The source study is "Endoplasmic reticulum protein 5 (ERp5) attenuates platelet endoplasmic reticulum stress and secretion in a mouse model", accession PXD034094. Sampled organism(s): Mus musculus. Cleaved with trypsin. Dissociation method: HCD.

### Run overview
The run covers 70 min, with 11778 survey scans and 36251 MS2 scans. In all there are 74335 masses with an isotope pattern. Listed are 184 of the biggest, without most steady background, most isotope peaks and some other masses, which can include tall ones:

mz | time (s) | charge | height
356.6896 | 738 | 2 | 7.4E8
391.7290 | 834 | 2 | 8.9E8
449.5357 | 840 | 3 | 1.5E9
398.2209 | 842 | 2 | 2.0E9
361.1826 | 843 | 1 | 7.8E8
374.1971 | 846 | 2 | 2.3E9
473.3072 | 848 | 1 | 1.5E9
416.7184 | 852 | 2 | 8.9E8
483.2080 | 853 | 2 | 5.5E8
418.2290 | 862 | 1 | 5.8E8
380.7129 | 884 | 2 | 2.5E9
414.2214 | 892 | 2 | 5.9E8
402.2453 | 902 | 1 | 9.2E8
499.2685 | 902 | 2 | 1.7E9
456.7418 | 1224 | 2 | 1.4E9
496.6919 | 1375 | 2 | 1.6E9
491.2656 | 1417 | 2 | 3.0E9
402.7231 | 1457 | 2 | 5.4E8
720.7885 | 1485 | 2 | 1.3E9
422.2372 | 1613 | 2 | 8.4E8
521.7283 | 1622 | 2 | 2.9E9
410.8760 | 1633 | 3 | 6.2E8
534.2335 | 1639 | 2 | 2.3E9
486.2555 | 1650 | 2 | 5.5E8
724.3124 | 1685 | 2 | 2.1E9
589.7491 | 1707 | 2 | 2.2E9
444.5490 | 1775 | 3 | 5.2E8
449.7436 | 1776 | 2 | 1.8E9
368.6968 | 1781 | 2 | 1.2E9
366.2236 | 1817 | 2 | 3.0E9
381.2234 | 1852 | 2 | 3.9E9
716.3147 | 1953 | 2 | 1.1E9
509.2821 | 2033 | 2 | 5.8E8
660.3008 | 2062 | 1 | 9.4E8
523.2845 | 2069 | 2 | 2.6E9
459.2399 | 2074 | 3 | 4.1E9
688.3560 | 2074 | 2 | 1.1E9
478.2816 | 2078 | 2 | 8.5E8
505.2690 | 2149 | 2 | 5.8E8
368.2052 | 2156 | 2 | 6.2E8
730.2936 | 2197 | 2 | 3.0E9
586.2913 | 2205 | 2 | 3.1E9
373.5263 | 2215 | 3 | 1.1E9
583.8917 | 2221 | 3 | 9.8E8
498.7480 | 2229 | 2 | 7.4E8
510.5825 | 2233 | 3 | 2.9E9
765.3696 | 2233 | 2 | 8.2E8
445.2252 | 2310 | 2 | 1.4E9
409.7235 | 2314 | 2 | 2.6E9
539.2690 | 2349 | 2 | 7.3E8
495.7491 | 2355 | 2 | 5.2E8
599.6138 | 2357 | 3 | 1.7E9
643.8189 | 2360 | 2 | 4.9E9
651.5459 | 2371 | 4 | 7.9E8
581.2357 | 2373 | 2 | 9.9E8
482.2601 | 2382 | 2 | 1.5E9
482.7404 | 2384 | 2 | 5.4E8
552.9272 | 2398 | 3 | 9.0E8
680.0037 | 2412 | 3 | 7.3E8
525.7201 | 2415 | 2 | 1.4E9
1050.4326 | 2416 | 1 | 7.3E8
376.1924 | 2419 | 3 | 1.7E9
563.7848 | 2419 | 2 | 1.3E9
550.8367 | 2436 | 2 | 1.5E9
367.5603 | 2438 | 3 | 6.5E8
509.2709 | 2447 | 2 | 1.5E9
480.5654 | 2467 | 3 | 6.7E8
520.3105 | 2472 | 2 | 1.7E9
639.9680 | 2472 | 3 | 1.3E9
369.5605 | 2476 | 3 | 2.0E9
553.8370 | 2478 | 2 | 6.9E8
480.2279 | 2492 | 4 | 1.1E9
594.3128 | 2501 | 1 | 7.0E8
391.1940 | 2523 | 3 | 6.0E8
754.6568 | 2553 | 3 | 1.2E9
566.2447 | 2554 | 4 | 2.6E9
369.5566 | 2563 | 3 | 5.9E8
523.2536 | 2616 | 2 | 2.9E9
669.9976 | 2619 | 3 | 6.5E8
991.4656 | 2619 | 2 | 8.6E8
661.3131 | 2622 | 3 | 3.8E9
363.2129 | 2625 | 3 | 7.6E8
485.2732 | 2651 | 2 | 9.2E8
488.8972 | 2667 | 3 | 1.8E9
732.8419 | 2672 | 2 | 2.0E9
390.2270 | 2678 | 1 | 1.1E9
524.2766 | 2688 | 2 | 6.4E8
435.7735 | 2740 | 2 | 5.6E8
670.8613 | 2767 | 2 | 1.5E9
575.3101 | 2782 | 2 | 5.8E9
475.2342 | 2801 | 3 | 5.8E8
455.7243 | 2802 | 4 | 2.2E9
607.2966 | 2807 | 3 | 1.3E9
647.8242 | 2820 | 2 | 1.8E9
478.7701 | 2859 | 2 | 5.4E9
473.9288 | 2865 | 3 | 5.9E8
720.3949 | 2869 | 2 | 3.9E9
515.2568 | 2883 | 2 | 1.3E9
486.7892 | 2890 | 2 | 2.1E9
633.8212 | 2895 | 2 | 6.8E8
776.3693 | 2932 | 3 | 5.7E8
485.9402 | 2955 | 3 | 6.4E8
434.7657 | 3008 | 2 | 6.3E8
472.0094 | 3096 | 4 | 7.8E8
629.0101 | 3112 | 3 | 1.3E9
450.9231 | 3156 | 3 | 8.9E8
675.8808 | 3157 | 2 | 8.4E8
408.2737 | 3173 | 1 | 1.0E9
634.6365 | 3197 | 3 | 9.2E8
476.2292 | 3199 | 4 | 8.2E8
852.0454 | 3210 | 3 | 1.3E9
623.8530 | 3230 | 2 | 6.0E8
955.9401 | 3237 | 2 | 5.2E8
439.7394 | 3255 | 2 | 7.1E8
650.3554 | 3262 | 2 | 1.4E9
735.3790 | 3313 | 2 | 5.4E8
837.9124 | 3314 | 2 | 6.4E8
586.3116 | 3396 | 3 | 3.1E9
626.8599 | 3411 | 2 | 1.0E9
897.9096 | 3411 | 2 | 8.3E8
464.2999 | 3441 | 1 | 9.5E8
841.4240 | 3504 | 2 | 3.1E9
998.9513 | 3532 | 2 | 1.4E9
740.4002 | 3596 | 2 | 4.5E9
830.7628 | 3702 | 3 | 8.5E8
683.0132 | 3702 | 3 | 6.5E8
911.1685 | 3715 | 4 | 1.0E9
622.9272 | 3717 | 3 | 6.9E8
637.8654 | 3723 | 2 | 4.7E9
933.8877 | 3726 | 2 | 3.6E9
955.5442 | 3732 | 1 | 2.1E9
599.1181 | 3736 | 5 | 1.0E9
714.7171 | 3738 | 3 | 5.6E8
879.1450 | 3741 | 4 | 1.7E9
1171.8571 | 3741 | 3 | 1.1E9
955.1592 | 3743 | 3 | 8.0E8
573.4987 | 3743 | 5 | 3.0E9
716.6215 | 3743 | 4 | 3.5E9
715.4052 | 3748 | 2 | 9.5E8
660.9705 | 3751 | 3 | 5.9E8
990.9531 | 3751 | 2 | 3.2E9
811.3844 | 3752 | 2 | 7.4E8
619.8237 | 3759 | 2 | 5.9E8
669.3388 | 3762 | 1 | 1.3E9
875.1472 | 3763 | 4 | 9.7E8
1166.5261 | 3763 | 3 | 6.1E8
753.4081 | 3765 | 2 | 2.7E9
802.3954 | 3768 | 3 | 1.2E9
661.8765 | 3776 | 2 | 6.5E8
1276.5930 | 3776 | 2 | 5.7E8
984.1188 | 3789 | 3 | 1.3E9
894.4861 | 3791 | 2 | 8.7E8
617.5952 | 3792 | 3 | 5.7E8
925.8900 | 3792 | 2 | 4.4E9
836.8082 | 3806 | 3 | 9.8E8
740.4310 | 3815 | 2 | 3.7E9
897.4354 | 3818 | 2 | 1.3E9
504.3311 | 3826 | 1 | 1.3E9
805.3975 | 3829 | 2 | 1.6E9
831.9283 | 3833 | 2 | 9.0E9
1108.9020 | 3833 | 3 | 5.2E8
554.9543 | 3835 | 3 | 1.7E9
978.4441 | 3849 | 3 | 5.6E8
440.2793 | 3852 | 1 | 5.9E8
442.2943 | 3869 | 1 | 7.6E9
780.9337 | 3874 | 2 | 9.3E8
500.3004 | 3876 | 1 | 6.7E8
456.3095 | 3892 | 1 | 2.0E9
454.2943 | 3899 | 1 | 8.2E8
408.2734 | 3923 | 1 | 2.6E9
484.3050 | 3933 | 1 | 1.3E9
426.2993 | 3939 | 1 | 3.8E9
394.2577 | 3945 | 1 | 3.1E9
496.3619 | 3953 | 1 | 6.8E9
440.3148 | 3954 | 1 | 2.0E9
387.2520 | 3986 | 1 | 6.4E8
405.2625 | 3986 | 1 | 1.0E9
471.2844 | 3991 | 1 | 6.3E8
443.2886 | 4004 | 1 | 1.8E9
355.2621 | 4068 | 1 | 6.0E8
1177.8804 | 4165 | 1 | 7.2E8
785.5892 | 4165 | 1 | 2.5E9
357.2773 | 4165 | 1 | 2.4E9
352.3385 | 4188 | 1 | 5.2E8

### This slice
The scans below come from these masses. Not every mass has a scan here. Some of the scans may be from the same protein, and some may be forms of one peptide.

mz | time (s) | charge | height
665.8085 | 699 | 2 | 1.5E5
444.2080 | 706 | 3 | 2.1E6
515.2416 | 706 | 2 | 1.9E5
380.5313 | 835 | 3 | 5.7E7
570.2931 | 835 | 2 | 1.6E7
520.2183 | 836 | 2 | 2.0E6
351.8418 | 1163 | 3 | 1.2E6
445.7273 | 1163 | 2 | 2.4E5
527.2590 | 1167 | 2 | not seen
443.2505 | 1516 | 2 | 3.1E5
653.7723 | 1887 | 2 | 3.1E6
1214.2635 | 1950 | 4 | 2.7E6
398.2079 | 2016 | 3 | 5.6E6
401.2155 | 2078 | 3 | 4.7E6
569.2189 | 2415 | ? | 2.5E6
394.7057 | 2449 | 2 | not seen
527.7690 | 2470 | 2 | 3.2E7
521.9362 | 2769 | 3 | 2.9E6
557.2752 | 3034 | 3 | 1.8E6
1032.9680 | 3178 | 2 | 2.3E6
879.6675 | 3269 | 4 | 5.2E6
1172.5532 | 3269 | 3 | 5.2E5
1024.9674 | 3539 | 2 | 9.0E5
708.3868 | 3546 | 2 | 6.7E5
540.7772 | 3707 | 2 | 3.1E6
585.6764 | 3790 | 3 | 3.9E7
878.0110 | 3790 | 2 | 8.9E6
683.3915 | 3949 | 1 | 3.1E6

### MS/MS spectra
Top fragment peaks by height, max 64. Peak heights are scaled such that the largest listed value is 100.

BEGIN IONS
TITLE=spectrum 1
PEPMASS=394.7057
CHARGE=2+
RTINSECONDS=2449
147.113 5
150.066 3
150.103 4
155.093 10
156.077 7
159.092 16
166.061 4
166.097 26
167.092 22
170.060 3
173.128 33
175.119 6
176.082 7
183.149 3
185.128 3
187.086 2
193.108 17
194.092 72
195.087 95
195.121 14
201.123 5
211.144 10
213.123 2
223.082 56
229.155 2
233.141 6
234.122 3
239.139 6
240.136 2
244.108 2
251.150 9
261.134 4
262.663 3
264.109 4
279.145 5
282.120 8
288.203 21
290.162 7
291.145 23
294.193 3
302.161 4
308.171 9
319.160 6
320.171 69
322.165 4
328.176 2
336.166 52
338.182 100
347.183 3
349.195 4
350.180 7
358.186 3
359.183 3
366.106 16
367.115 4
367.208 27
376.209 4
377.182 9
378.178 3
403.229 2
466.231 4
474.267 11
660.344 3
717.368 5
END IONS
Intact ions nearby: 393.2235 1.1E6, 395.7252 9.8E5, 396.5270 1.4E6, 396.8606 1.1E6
Sequence: AGWADIR
Chance of being right: 0.90
Annotation:
ion	m/z
imm. W	159.092
y1	175.119
y2	288.203
y5-NH3^2+	322.165
y6-H2O^2+	350.180
y6^2+	359.183
y3	403.229
y4	474.267
y5	660.344
y6	717.368

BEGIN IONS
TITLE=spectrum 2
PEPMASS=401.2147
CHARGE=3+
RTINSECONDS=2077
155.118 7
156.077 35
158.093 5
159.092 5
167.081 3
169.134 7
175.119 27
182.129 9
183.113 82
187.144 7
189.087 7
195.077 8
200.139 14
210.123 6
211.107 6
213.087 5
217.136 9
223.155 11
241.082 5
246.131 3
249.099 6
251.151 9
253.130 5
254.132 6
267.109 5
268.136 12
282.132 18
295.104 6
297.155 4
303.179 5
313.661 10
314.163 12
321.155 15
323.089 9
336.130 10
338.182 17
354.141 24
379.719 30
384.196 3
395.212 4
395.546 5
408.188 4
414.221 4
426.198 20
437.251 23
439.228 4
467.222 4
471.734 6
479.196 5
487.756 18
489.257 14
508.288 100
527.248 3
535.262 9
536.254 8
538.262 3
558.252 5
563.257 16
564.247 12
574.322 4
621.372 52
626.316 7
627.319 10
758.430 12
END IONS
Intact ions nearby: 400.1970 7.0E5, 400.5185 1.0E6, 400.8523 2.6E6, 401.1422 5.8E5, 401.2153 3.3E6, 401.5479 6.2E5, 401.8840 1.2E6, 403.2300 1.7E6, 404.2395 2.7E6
Sequence: QVSEHIAVYR
Chance of being right: 0.99
Annotation:
ion	m/z
y1-NH3	158.093
y1	175.119
a2	200.139
b2-H2O	210.123
b2-NH3	211.107
int(HI-CO)	223.155
y4-NH3^2+	246.131
int(EH-H2O)	249.099
int(HI)	251.151
int(EH)	267.109
b5-H2O^2+	282.132
b3-H2O	297.155
y2-NH3	321.155
int(SEH-H2O)	336.130
y2	338.182
int(SEH)	354.141
y6^2+	379.719
p-H2O^3+	395.212
p-H2O^3+ isotope	395.546
b4-H2O	426.198
y3	437.251
int(SEHI)	467.222
y8^2+	487.756
y4	508.288
b5-H2O	563.257
b5-NH3	564.247
y5	621.372
y6	758.430

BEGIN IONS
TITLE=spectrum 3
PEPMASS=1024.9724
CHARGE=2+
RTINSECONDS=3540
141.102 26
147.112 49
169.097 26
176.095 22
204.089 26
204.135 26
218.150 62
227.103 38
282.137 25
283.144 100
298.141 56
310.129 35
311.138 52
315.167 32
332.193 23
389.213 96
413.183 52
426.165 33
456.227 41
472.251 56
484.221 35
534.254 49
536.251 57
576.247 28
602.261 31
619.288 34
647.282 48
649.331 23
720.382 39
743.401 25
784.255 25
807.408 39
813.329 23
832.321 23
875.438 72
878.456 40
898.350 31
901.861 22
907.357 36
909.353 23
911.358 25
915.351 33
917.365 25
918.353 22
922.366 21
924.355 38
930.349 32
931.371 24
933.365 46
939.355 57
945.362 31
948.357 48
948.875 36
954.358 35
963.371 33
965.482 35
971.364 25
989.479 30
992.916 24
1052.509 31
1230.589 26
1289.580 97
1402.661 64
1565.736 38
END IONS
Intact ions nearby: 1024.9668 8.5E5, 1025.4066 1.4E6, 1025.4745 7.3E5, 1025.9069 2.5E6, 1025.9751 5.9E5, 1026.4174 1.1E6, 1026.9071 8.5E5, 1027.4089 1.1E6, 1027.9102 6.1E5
Sequence: APEWYIGDQNPMLNSEGK
Chance of being right: 0.99
Annotation:
ion	m/z
a2	141.102
y1	147.112
b2	169.097
y2	204.135
b3	298.141
y3-H2O	315.167
int(PEW)	413.183
a4	456.227
b4	484.221
y5	534.254
int(PEWY)	576.247
a5	619.288
b5	647.282
y8	875.438
y9	989.479
y12	1289.580
y13	1402.661
y14	1565.736

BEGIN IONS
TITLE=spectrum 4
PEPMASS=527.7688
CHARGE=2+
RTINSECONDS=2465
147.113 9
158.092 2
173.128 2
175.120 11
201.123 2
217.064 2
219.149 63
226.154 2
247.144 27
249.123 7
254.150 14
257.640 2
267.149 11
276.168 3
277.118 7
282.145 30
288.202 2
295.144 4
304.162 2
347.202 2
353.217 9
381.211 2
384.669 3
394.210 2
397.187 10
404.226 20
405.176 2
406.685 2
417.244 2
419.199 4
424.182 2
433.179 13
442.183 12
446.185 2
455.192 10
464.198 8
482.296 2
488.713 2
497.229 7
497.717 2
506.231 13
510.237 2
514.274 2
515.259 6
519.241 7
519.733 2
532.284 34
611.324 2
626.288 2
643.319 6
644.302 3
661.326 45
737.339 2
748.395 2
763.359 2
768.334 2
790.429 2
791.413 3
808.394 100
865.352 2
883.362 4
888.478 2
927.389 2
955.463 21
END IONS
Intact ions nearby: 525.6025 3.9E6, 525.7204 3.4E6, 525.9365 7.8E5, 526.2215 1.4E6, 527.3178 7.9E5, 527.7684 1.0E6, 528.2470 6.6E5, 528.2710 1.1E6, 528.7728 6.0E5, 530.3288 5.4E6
Sequence: VFFEQGATR
Chance of being right: 0.99
Annotation:
ion	m/z
y1-NH3	158.092
y1	175.120
a2	219.149
b2	247.144
int(FE-CO)	249.123
y5-H2O^2+	257.640
int(FF-CO)	267.149
y2	276.168
int(FE)	277.118
int(FF)	295.144
y3	347.202
b3	394.210
y4	404.226
int(FEQ)	405.176
y5-H2O	514.274
y5-NH3	515.259
y5	532.284
y6-H2O	643.319
y6-NH3	644.302
y6	661.326
y7	808.394
y8	955.463

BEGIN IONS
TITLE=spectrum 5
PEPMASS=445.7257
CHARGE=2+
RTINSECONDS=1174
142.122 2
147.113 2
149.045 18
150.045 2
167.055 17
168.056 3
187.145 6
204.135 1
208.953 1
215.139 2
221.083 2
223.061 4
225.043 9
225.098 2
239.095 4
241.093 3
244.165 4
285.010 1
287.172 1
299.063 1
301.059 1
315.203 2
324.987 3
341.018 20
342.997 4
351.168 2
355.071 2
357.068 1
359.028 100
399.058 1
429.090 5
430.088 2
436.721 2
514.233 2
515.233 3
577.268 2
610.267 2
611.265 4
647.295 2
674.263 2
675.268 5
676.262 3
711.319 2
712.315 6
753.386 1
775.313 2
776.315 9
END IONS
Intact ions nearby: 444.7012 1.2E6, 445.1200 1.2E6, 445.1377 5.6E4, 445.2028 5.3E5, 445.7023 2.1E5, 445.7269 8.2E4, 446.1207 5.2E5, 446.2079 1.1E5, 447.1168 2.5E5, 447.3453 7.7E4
Sequence: HSHVDAPK
Chance of being right: 0.65
Annotation:
ion	m/z
y1	147.113
b2	225.098
y2	244.165
y3	315.203
p-H2O^2+	436.721
b6	647.295
y7	753.386

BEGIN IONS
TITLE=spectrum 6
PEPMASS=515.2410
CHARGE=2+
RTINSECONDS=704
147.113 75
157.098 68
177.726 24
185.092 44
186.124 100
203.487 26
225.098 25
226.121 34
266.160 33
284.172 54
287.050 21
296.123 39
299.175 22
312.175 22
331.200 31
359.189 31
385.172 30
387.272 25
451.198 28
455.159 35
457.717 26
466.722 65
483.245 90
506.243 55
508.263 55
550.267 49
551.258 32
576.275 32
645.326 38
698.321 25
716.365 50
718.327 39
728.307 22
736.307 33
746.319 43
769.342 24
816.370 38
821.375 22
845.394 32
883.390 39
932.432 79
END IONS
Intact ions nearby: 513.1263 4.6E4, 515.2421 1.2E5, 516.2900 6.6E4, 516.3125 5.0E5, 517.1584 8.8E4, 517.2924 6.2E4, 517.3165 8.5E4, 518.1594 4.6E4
Sequence: PSEAHSHHK
Chance of being right: 0.90
Annotation:
ion	m/z
y1	147.113
a2	157.098
b2	185.092
int(HS)	225.098
y2-H2O	266.160
y2	284.172
b3-H2O	296.123
b4	385.172
y8-H2O^2+	457.717
y8^2+	466.722
p-H2O^2+	506.243
y4	508.263
y5	645.326
y6	716.365
a7	718.327
b7-H2O	728.307
b7	746.319
y7	845.394
b8	883.390
y8	932.432

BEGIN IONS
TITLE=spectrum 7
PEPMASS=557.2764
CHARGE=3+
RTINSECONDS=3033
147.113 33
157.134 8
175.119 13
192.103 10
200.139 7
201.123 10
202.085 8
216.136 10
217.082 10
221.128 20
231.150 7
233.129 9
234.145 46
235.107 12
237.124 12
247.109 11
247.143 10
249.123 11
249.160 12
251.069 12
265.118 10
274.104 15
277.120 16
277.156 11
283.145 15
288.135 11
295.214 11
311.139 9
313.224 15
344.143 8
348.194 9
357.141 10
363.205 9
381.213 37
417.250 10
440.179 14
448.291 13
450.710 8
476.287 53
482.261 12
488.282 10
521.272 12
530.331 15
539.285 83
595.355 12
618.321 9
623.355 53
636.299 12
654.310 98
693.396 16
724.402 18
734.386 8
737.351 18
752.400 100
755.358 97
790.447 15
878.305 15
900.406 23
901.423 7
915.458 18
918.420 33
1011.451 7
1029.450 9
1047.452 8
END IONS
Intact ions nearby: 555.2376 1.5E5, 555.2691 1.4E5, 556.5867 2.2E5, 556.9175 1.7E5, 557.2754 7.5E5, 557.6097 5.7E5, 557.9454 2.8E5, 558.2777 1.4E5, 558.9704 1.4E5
Sequence: KALYFEYTDGTFSK
Chance of being right: 0.99
Annotation:
ion	m/z
y1	147.113
b2	200.139
y2-H2O	216.136
int(TD)	217.082
int(TF-CO)	221.128
y2	234.145
int(FS)	235.107
int(YT-CO)	237.124
int(YT-H2O)	247.109
int(TF)	249.123
int(LY-CO)	249.160
int(YT)	265.118
int(TDG)	274.104
int(FE)	277.120
int(LY)	277.156
int(YF-CO)	283.145
b3-H2O	295.214
int(YF)	311.139
b3	313.224
int(ALY)	348.194
y3-H2O	363.205
y3	381.213
int(YFE)	440.179
a4	448.291
y8-H2O^2+	450.710
b4	476.287
y4	482.261
y5-H2O	521.272
y5	539.285
b5	623.355
y6-H2O	636.299
y6	654.310
a6	724.402
b6-H2O	734.386
y7-H2O	737.351
b6	752.400
y7	755.358
y8-H2O	900.406
b7	915.458
y8	918.420
y9-H2O	1029.450

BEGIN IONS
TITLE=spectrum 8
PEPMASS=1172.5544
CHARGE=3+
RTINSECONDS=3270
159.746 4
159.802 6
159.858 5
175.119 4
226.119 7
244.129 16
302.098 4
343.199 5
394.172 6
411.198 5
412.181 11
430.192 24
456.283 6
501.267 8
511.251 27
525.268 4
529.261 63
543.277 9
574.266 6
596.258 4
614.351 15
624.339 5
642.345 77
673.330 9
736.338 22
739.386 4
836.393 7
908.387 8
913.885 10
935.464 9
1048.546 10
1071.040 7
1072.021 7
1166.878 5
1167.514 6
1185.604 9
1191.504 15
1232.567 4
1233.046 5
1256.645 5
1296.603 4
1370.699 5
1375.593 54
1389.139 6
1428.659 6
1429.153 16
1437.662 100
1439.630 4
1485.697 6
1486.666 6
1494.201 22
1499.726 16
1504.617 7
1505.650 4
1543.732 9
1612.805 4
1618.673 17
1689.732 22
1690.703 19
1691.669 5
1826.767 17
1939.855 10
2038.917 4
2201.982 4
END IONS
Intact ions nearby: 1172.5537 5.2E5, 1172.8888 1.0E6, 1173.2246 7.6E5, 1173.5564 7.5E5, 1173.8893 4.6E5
Sequence: ADDKVLPGQQYVYVLHANEPSPGEGDSNC[Carbamidomethyl]VTR
Chance of being right: 0.99
Annotation:
ion	m/z
y1	175.119
int(DK)	244.129
b3	302.098
int(DKV)	343.199
int(PGQQ)	411.198
b4-H2O	412.181
b4	430.192
int(DKVL)	456.283
a5	501.267
b5-H2O	511.251
int(YVYV)	525.268
b5	529.261
y11^2+	596.258
a6	614.351
b6-H2O	624.339
b6	642.345
int(PGQQYV)	673.330
y6	736.338
y8	908.387
y17^2+	913.885
b19^2+	1071.040
p-NH3^3+	1166.878
y11	1191.504
y22^2+	1232.567
y23^2+	1296.603
y13	1375.593
y25^2+	1389.139
y26-H2O^2+	1428.659
y26-NH3^2+	1429.153
y26^2+	1437.662
y27-NH3^2+	1485.697
y27^2+	1494.201
y14	1504.617
y28^2+	1543.732
y15	1618.673
y16	1689.732
y17	1826.767
y18	1939.855
y19	2038.917
y20	2201.982

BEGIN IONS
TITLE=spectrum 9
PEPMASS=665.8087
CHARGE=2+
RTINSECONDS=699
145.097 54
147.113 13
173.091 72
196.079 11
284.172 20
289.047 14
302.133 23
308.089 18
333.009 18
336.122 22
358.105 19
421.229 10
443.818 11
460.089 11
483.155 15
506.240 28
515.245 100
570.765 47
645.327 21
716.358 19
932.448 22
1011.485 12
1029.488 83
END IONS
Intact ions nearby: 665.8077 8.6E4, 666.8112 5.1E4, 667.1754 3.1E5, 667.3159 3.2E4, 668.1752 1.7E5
Against scan 6, this peptide measures about 301.14 Da heavier. The peaks in common include that scan's y1, y2, y5 and y6.
Sequence: TAEPSEAHSHHK
Chance of being right: 0.99
Annotation:
ion	m/z
a2	145.097
y1	147.113
b2	173.091
y2	284.172
b3	302.133
y3	421.229
y9-H2O^2+	506.240
y9^2+	515.245
y10-H2O^2+	570.765
y5	645.327
y6	716.358
y9-H2O	1011.485
y9	1029.488

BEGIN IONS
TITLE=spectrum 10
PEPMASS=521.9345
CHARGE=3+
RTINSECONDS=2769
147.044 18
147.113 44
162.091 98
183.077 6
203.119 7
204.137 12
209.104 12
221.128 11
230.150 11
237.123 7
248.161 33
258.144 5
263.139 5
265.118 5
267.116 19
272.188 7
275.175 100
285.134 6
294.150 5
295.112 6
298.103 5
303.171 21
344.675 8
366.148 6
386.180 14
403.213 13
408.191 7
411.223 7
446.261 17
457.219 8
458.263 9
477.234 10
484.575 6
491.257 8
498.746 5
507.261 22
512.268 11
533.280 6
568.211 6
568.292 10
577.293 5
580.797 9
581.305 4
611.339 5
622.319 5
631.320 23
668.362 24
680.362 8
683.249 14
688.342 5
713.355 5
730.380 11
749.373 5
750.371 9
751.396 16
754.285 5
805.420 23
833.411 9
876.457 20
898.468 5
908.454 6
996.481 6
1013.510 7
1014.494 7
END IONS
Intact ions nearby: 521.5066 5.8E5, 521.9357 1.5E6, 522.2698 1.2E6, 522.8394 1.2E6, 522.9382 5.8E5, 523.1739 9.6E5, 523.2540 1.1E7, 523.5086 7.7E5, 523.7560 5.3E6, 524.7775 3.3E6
Sequence: [Delta:H(2)C(2)]-IYTFHAHGVTYTK
Chance of being right: 0.85
Annotation:
ion	m/z
y1	147.113
int(HA)	209.104
y2-H2O	230.150
int(YT-CO)	237.123
y2	248.161
int(GVT)	258.144
int(YT)	265.118
a2	275.175
int(FH)	285.134
b2	303.171
b5^2+	344.675
int(TFH)	386.180
y7^2+	403.213
y3	411.223
int(TFHA)	457.219
b8^2+	477.234
y9-NH3^2+	498.746
y9^2+	507.261
y4	512.268
b4-H2O	533.280
b10-H2O^2+	568.292
b10^2+	577.293
y10^2+	580.797
y5	611.339
y11-H2O^2+	622.319
y11^2+	631.320
y6	668.362
b5	688.342
y7	805.420
y8	876.457
y9-NH3	996.481
y9	1013.510

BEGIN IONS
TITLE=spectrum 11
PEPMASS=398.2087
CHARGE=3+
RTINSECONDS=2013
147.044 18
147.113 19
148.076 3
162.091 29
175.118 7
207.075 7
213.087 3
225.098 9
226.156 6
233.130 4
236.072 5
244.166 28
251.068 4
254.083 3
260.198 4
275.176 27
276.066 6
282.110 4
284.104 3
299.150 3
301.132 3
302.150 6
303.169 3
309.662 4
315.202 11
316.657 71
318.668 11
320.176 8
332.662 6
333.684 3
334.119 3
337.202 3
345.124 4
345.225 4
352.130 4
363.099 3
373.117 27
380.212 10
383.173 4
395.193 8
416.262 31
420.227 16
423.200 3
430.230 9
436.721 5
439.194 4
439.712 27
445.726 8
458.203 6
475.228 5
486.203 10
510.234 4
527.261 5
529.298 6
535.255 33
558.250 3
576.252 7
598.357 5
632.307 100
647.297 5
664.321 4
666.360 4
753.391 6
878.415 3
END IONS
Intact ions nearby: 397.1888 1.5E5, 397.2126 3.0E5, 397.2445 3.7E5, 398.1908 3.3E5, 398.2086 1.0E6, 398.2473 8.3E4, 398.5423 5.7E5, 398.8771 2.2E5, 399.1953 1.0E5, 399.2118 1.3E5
Sequence: [Delta:H(2)C(2)]-IYHSHVDAPK
Chance of being right: 0.80
Annotation:
ion	m/z
y1	147.113
y2-H2O	226.156
y2	244.166
a2	275.176
b2	303.169
y3	315.202
b5^2+	332.662
y6^2+	333.684
int(HVDA)	423.200
y4	430.230
y8-H2O^2+	436.721
int(SHVD)	439.194
b7^2+	439.712
y8^2+	445.726
b8^2+	475.228
b4	527.261
y5	529.298
b5	664.321
y6	666.360
y7	753.391
b7	878.415

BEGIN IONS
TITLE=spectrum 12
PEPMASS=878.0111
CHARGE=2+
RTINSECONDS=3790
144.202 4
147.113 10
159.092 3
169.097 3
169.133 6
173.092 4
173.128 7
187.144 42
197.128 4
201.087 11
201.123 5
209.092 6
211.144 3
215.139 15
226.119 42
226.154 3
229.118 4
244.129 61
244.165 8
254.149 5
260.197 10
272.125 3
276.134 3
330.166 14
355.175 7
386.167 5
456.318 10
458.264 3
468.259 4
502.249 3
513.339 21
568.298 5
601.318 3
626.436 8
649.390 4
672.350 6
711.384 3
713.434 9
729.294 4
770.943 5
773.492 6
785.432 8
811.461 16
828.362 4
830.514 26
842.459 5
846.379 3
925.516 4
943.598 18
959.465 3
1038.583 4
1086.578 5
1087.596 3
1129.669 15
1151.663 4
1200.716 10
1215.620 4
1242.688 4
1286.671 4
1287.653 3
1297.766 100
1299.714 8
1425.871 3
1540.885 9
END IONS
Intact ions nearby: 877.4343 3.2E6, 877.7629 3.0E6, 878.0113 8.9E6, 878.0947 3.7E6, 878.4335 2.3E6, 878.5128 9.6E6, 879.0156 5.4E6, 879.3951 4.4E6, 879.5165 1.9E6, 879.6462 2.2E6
Sequence: TIDKPAWLGFLGPVIK
Chance of being right: 0.99
Annotation:
ion	m/z
y1	147.113
imm. W	159.092
int(PA)	169.097
a2	187.144
b2-H2O	197.128
int(ID-CO)	201.123
b2	215.139
int(KP)	226.154
int(ID)	229.118
int(DK)	244.129
int(GPV)	254.149
y2	260.197
b3	330.166
int(PAW)	355.175
y4	456.318
b4	458.264
int(PAWL)	468.259
y5	513.339
y12^2+	649.390
int(PAWLGF)	672.350
y13^2+	713.434
y14^2+	770.943
y7	773.492
y8	830.514
b8	925.516
y9	943.598
y10	1129.669
y11	1200.716
b11	1242.688
y12	1297.766
b12	1299.714
y13	1425.871
y14	1540.885

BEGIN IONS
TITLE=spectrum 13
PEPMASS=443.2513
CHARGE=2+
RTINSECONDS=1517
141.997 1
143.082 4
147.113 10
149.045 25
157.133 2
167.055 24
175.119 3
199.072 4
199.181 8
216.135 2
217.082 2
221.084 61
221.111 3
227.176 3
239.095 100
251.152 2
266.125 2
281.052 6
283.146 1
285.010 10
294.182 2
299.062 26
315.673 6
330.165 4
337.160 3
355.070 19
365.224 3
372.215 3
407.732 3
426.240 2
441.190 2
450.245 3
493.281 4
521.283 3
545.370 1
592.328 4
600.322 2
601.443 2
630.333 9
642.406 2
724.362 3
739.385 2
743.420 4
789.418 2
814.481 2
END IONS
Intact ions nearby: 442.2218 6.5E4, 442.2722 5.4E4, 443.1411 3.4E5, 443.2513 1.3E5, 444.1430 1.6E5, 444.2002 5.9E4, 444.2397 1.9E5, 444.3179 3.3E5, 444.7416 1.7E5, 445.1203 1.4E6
Sequence: AALHQAFK
Chance of being right: 0.90
Annotation:
ion	m/z
b2	143.082
y1	147.113
y2	294.182
y5^2+	315.673
y3	365.224
y6^2+	372.215
y7^2+	407.732
y4	493.281
b5	521.283
b6	592.328
y5	630.333
b7	739.385
y6	743.420

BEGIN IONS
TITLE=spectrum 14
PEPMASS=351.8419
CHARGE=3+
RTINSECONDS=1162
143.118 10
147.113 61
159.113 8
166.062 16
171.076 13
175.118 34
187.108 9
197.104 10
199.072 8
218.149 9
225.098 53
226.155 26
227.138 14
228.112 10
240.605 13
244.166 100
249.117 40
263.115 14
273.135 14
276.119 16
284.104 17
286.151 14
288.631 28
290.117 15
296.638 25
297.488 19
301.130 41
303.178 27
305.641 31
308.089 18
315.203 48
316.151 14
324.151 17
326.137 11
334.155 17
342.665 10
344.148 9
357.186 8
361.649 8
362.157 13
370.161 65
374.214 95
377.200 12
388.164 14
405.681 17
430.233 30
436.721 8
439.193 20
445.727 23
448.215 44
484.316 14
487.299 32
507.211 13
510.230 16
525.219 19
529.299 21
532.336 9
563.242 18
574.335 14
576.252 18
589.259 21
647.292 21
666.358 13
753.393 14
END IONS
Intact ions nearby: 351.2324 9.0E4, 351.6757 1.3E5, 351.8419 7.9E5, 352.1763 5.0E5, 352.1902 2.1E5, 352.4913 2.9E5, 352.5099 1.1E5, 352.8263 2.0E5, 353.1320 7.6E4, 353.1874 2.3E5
Sequence: YHSHVDAPK
Chance of being right: 0.99
Annotation:
ion	m/z
y1	147.113
y2-H2O	226.155
y2-NH3	227.138
y2	244.166
b4^2+	263.115
a2	273.135
y8^3+	297.488
b2	301.130
y3	315.203
int(HSH-H2O)	344.148
int(HSH)	362.157
b6^2+	370.161
y7^2+	377.200
b3	388.164
b7^2+	405.681
y4	430.233
y8-H2O^2+	436.721
int(SHVD)	439.193
y8^2+	445.727
b4-H2O	507.211
b4	525.219
y5	529.299
y6	666.358
y7	753.393

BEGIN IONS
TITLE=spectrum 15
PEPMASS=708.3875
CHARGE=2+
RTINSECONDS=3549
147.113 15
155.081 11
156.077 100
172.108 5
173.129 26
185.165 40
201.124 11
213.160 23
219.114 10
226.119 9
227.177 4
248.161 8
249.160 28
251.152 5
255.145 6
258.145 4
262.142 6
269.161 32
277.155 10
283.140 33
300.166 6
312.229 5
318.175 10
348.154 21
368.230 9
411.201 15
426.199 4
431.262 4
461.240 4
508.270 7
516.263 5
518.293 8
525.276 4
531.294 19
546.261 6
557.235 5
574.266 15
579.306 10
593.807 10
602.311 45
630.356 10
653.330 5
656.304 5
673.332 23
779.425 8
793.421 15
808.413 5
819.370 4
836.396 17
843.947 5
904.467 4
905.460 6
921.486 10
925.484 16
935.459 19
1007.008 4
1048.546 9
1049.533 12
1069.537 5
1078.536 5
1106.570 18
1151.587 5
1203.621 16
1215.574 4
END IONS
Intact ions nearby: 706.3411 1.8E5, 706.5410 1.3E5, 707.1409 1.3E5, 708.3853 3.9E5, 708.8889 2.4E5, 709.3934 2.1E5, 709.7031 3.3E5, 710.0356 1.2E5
Sequence: VLPGQQYVYVLH
Chance of being right: 0.99
Annotation:
ion	m/z
int(PG)	155.081
y1	156.077
a2	185.165
b2	213.160
y2-H2O	251.152
y2	269.161
int(PGQ)	283.140
y3	368.230
int(PGQQ)	411.201
int(YVY)	426.199
y7^2+	461.240
y8^2+	525.276
y4	531.294
int(PGQQY)	574.266
y10-NH3^2+	593.807
y10^2+	602.311
y5	630.356
int(PGQQYV)	673.332
y6	793.421
y7-NH3	904.467
y7	921.486
b9	1048.546
y8	1049.533
y9	1106.570
y10	1203.621

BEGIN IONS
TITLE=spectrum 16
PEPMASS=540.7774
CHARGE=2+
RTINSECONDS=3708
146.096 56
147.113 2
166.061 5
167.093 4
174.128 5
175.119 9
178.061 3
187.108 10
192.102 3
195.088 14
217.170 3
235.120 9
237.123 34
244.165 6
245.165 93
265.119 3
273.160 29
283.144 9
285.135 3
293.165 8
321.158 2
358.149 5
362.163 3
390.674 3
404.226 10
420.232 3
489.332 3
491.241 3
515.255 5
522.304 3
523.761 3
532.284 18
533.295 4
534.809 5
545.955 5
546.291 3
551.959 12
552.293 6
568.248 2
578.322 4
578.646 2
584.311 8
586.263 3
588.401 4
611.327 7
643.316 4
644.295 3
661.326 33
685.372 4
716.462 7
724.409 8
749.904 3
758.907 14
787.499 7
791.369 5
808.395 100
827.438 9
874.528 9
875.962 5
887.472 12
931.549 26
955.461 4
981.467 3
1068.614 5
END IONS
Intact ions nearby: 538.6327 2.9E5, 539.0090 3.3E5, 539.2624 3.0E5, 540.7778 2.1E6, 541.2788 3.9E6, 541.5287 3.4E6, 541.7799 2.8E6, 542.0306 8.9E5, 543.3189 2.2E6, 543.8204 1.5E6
Compared with scan 4, this peptide measures about 26.02 Da heavier. Shared peaks include that scan's y1, y4, y5, y6, y7 and y8. Moved by the same mass: scan 4's b2 to 273.160, b3 to 420.232.
Sequence: [Delta:H(2)C(2)]-VFFEQGATR
Chance of being right: 0.80
Annotation:
ion	m/z
y1	175.119
a2	245.165
b2	273.160
y4	404.226
b3	420.232
y5-NH3	515.255
y5	532.284
y6-H2O	643.316
y6-NH3	644.295
y6	661.326
y7-NH3	791.369
y7	808.395
y8	955.461

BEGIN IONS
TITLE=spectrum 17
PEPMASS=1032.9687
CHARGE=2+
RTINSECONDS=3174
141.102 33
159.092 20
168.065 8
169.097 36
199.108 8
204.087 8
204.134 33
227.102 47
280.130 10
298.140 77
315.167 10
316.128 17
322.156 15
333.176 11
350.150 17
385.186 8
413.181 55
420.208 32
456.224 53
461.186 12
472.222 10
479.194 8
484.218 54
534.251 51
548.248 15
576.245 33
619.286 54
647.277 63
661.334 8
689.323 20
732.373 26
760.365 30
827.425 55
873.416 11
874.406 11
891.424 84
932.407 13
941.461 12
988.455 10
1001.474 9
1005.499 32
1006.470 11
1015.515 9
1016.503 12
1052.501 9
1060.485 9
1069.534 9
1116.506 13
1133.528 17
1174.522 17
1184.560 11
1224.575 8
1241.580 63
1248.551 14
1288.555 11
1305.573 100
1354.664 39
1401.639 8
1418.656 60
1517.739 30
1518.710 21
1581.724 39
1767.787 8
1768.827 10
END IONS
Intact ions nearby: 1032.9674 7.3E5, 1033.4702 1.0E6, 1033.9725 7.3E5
Relative to scan 3, the neutral mass is about 15.99 Da heavier. The peaks in common include that scan's b2, b3, b4, b5, y2 and y5. Moved by the same mass: scan 3's y8 to 891.424, y12 to 1305.573, y13 to 1418.656, y14 to 1581.724.
Sequence: APEWYIGDQNPM[Oxidation]LNSEGK
Chance of being right: 0.99
Annotation:
ion	m/z
a2	141.102
imm. W	159.092
b2	169.097
int(PE-CO)	199.108
y2	204.134
int(PE)	227.102
b3-H2O	280.130
b3	298.140
y3-H2O	315.167
int(EW)	316.128
int(WY-CO)	322.156
y3	333.176
int(WY)	350.150
int(PEW)	413.181
y4	420.208
a4	456.224
int(NPM[Oxidation]L)	472.222
int(EWY)	479.194
b4	484.218
y5	534.251
int(PEWY)	576.245
a5	619.286
b5	647.277
int(PEWYI)	689.323
a6	732.373
b6	760.365
y8-CH4SO	827.425
y8-H2O	873.416
y8	891.424
b8	932.407
y9-CH4SO	941.461
y10-NH3	1116.506
y10	1133.528
b10	1174.522
y11-CH4SO	1184.560
y12-CH4SO	1241.580
y11	1248.551
y12-NH3	1288.555
y12	1305.573
y13-CH4SO	1354.664
y13-NH3	1401.639
y13	1418.656
y14	1581.724
y15	1767.787

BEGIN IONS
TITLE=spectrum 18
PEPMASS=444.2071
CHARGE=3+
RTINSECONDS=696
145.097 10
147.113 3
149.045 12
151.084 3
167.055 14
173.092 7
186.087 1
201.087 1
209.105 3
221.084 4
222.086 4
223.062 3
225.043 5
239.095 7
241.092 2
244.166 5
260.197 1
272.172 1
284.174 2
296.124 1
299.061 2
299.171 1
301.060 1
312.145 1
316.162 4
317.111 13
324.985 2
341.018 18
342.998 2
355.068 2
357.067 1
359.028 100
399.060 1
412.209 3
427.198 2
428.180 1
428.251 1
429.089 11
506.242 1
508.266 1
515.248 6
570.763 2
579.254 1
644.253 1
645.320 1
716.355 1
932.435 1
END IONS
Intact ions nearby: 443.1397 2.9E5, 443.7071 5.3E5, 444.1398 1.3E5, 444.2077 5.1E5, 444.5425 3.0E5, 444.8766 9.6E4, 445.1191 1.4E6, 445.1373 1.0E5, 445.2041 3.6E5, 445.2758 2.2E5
The same neutral mass as scan 9, in a different charge state and at about the same time. The peaks in common include that scan's b2, y1, y2, y5, y6 and y9^2+.
Sequence: TAEPSEAHSHHK
Chance of being right: 0.90
Annotation:
ion	m/z
a2	145.097
y1	147.113
b2	173.092
y2	284.174
y9-H2O^2+	506.242
y4	508.266
y9^2+	515.248
y10-H2O^2+	570.763
y5	645.320
y6	716.355
y8	932.435

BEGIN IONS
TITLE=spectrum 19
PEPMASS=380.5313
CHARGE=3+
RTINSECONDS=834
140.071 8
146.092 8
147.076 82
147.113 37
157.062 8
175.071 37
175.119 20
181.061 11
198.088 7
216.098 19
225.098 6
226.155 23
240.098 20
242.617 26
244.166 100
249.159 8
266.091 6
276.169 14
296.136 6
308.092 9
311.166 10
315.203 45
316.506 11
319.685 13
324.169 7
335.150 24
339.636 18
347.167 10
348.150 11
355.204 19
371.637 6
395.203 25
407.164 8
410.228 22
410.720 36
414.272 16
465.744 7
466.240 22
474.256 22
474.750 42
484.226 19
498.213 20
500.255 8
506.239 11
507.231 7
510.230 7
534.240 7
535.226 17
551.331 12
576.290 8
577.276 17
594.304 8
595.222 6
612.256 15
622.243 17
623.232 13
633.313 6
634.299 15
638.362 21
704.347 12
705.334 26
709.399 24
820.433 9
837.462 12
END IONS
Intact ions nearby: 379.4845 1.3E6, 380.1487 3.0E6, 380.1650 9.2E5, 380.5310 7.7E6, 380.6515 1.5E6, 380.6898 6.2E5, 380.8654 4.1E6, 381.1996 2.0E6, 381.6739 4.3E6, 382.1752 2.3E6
Sequence: SSQQASHVAPK
Chance of being right: 0.99
Annotation:
ion	m/z
a2	147.076
y1	147.113
b2-H2O	157.062
b2	175.071
int(SQ-H2O)	198.088
int(SQ)	216.098
int(SH)	225.098
y2-H2O	226.155
y2	244.166
y5^2+	276.169
int(ASH)	296.136
y3	315.203
y6^2+	319.685
int(SHV)	324.169
y7^2+	355.204
int(ASHV)	395.203
y8-H2O^2+	410.228
y8-NH3^2+	410.720
y4	414.272
y9-H2O^2+	474.256
y9-NH3^2+	474.750
y5	551.331
y6	638.362
y7	709.399
y8-NH3	820.433
y8	837.462

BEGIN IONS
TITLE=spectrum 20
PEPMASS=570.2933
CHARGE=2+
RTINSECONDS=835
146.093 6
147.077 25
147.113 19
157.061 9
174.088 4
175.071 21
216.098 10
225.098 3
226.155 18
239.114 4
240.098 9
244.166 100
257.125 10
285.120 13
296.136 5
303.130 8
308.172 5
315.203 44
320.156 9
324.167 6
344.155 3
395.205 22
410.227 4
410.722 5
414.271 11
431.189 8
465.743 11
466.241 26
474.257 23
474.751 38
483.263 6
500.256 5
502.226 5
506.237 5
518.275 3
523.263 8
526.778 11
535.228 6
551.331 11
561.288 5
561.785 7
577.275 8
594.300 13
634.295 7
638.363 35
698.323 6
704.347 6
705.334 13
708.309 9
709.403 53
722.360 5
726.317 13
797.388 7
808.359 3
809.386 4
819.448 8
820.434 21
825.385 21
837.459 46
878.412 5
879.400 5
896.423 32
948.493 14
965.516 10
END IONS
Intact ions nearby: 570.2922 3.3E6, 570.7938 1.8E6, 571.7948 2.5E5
Same neutral mass as scan 19, in a different charge state and at about the same time. The peaks in common include scan 19's y1, y2, y3, y4, y5, y6, y7 and y8.
Sequence: SSQQASHVAPK
Chance of being right: 0.99
Annotation:
ion	m/z
a2	147.077
y1	147.113
b2-H2O	157.061
b2	175.071
int(SQ)	216.098
int(SH)	225.098
y2-H2O	226.155
y2	244.166
int(QQ)	257.125
b3-H2O	285.120
int(ASH)	296.136
b3	303.130
int(HVA)	308.172
y3	315.203
int(SHV)	324.167
int(SQQ)	344.155
int(ASHV)	395.205
y8-H2O^2+	410.227
y8-NH3^2+	410.722
y4	414.271
b4	431.189
y9-H2O^2+	474.257
y9-NH3^2+	474.751
y9^2+	483.263
b5	502.226
y10^2+	526.778
y5	551.331
p-H2O^2+	561.288
p-NH3^2+	561.785
y6	638.363
a7	698.323
b7-H2O	708.309
y7	709.403
b7	726.317
a8	797.388
b8-NH3	808.359
y8-H2O	819.448
y8-NH3	820.434
b8	825.385
y8	837.459
b9-H2O	878.412
b9-NH3	879.400
b9	896.423
y9-NH3	948.493
y9	965.516

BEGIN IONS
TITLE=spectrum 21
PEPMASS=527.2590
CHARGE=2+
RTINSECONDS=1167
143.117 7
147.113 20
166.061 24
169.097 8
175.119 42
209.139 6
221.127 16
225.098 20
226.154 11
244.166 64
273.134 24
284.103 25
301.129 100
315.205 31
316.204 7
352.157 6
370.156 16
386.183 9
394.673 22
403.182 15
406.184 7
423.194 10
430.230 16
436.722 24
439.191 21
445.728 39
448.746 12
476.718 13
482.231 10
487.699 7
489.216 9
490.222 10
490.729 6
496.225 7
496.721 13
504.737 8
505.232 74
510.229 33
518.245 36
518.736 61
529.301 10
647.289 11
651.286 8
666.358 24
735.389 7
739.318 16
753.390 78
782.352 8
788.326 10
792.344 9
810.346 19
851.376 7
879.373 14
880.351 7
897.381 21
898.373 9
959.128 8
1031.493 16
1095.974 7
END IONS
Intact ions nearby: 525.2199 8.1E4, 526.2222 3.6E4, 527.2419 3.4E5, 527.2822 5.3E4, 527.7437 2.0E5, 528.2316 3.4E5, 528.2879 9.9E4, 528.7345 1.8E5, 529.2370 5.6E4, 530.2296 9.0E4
Same neutral mass as scan 14, in a different charge state and at about the same time. The peaks in common include that scan's y1, y2, y3, y4, y5, y6, y7 and y8^2+.
Sequence: YHSHVDAPK
Chance of being right: 0.99
Annotation:
ion	m/z
y1	147.113
int(AP)	169.097
int(HS)	225.098
y2-H2O	226.154
y2	244.166
a2	273.134
b2	301.129
y3	315.205
y4	430.230
y8-H2O^2+	436.722
int(SHVD)	439.191
y8^2+	445.728
y5	529.301
y6	666.358
b6	739.318
y7	753.390
b7-H2O	792.344
b7	810.346

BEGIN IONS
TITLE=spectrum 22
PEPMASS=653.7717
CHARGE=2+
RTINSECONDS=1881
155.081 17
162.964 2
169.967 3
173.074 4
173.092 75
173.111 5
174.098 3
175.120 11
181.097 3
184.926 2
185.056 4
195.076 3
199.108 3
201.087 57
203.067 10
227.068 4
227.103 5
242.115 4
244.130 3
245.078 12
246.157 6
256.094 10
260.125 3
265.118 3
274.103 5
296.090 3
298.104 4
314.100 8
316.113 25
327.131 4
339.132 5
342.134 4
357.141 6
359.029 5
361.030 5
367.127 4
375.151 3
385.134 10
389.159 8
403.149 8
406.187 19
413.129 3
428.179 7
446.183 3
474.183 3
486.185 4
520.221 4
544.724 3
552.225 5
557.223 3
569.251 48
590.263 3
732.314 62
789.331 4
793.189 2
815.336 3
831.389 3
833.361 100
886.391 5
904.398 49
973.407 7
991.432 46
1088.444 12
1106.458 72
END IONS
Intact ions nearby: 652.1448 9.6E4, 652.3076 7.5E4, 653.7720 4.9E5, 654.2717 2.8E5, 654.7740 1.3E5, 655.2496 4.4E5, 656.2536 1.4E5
Sequence: AEDSATYYC[Carbamidomethyl]AR
Chance of being right: 0.99
Annotation:
ion	m/z
a2	173.092
a2 isotope	174.098
y1	175.120
int(DS-H2O)	185.056
b2	201.087
int(DS)	203.067
int(ED-H2O)	227.068
int(SAT-H2O)	242.115
int(ED)	245.078
y2	246.157
int(DSA-H2O)	256.094
int(SAT)	260.125
int(TY)	265.118
int(DSA)	274.103
b3-H2O	298.104
b3	316.113
a4	375.151
b4-H2O	385.134
y3-NH3	389.159
b4	403.149
y3	406.187
int(TYY)	428.179
b5	474.183
y9-H2O^2+	544.724
y4-NH3	552.225
b6-H2O	557.223
y4	569.251
y5	732.314
y6	833.361
y7-H2O	886.391
y7	904.398
y8	991.432
y9-H2O	1088.444
y9	1106.458

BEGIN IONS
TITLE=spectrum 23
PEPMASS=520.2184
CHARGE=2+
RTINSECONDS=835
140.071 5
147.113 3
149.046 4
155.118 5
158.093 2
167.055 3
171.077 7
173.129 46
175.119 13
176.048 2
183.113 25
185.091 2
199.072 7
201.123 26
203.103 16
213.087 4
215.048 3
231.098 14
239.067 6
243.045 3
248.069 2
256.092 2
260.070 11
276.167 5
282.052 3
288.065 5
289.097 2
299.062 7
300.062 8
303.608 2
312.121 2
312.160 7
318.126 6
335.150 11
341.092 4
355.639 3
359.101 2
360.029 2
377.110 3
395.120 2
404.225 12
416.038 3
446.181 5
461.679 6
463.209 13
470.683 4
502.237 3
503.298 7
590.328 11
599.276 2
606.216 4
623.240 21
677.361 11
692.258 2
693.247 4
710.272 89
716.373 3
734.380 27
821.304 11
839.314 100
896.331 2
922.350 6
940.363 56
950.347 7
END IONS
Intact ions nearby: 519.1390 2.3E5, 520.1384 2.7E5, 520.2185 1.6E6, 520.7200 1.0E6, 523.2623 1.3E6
Sequence: VTESC[Carbamidomethyl]QC[Carbamidomethyl]R
Chance of being right: 0.99
Annotation:
ion	m/z
y1-NH3	158.093
a2	173.129
y1	175.119
b2-H2O	183.113
b2	201.123
int(TE-CO)	203.103
int(TE-H2O)	213.087
int(TE)	231.098
int(SC[Carbamidomethyl])	248.069
int(C[Carbamidomethyl]Q)	289.097
y4-NH3^2+	303.608
y4^2+	312.121
y2-NH3	318.126
y2	335.150
y5^2+	355.639
int(ESC[Carbamidomethyl]-H2O)	359.101
int(ESC[Carbamidomethyl])	377.110
y3-NH3	446.181
y7-H2O^2+	461.679
y3	463.209
y7^2+	470.683
y4-NH3	606.216
y4	623.240
y5-H2O	692.258
y5-NH3	693.247
y5	710.272
y6-H2O	821.304
y6	839.314
y7-H2O	922.350
y7	940.363

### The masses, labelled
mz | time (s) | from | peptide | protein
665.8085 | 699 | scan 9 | TAEPSEAHSHHK | Selenop
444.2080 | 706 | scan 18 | TAEPSEAHSHHK | Selenop
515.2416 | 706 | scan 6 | PSEAHSHHK | Selenop
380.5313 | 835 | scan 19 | SSQQASHVAPK | a variant or close relative of Cp
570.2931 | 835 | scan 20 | SSQQASHVAPK | a variant or close relative of Cp
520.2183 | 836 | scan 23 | VTESC[Carbamidomethyl]QC[Carbamidomethyl]R | Selenop
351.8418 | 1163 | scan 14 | YHSHVDAPK | Cp
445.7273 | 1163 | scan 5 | HSHVDAPK (uncertain) | Cp, if the peptide is right
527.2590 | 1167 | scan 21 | YHSHVDAPK | Cp
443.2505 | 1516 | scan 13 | AALHQAFK | Mmp19
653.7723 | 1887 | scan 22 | AEDSATYYC[Carbamidomethyl]AR | Igh
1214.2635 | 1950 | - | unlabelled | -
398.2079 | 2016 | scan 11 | [Delta:H(2)C(2)]-IYHSHVDAPK (uncertain) | Cp, if the peptide is right
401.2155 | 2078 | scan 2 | QVSEHIAVYR | Selenop
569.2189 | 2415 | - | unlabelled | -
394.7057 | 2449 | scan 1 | AGWADIR | Mmp19
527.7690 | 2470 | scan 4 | VFFEQGATR | Cp
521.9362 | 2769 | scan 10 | [Delta:H(2)C(2)]-IYTFHAHGVTYTK | Cp
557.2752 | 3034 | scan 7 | KALYFEYTDGTFSK | Cp
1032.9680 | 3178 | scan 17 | APEWYIGDQNPM[Oxidation]LNSEGK | Selenop
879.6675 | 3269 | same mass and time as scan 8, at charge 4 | ADDKVLPGQQYVYVLHANEPSPGEGDSNC[Carbamidomethyl]VTR | Cp
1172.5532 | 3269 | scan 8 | ADDKVLPGQQYVYVLHANEPSPGEGDSNC[Carbamidomethyl]VTR | Cp
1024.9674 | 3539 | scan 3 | APEWYIGDQNPMLNSEGK | Selenop
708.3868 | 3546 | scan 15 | VLPGQQYVYVLH | Cp
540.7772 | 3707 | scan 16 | [Delta:H(2)C(2)]-VFFEQGATR (uncertain) | Cp, if the peptide is right
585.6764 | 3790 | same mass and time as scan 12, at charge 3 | TIDKPAWLGFLGPVIK | Cp
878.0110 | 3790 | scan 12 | TIDKPAWLGFLGPVIK | Cp
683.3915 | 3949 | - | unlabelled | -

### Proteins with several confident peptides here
- Scans 1 and 13: 2 peptides of Matrix metalloproteinase-19 (Mmp19, Q9JHI0). These scans cover residues 128-135 and 150-156 of its 527 residues.
- Scans 2, 3, 6, 9, 17, 18 and 23: 5 peptides of Selenoprotein P (Selenop, P70274). These scans cover residues 31-48, 106-115, 197-208 and 339-346 of its 380 residues.
- Scans 4, 7, 8, 10, 12, 14, 15, 19, 20 and 21: 8 peptides of Ceruloplasmin (Cp, Q61147) or of its close relatives. Scans 5, 11 and 16 may belong here too.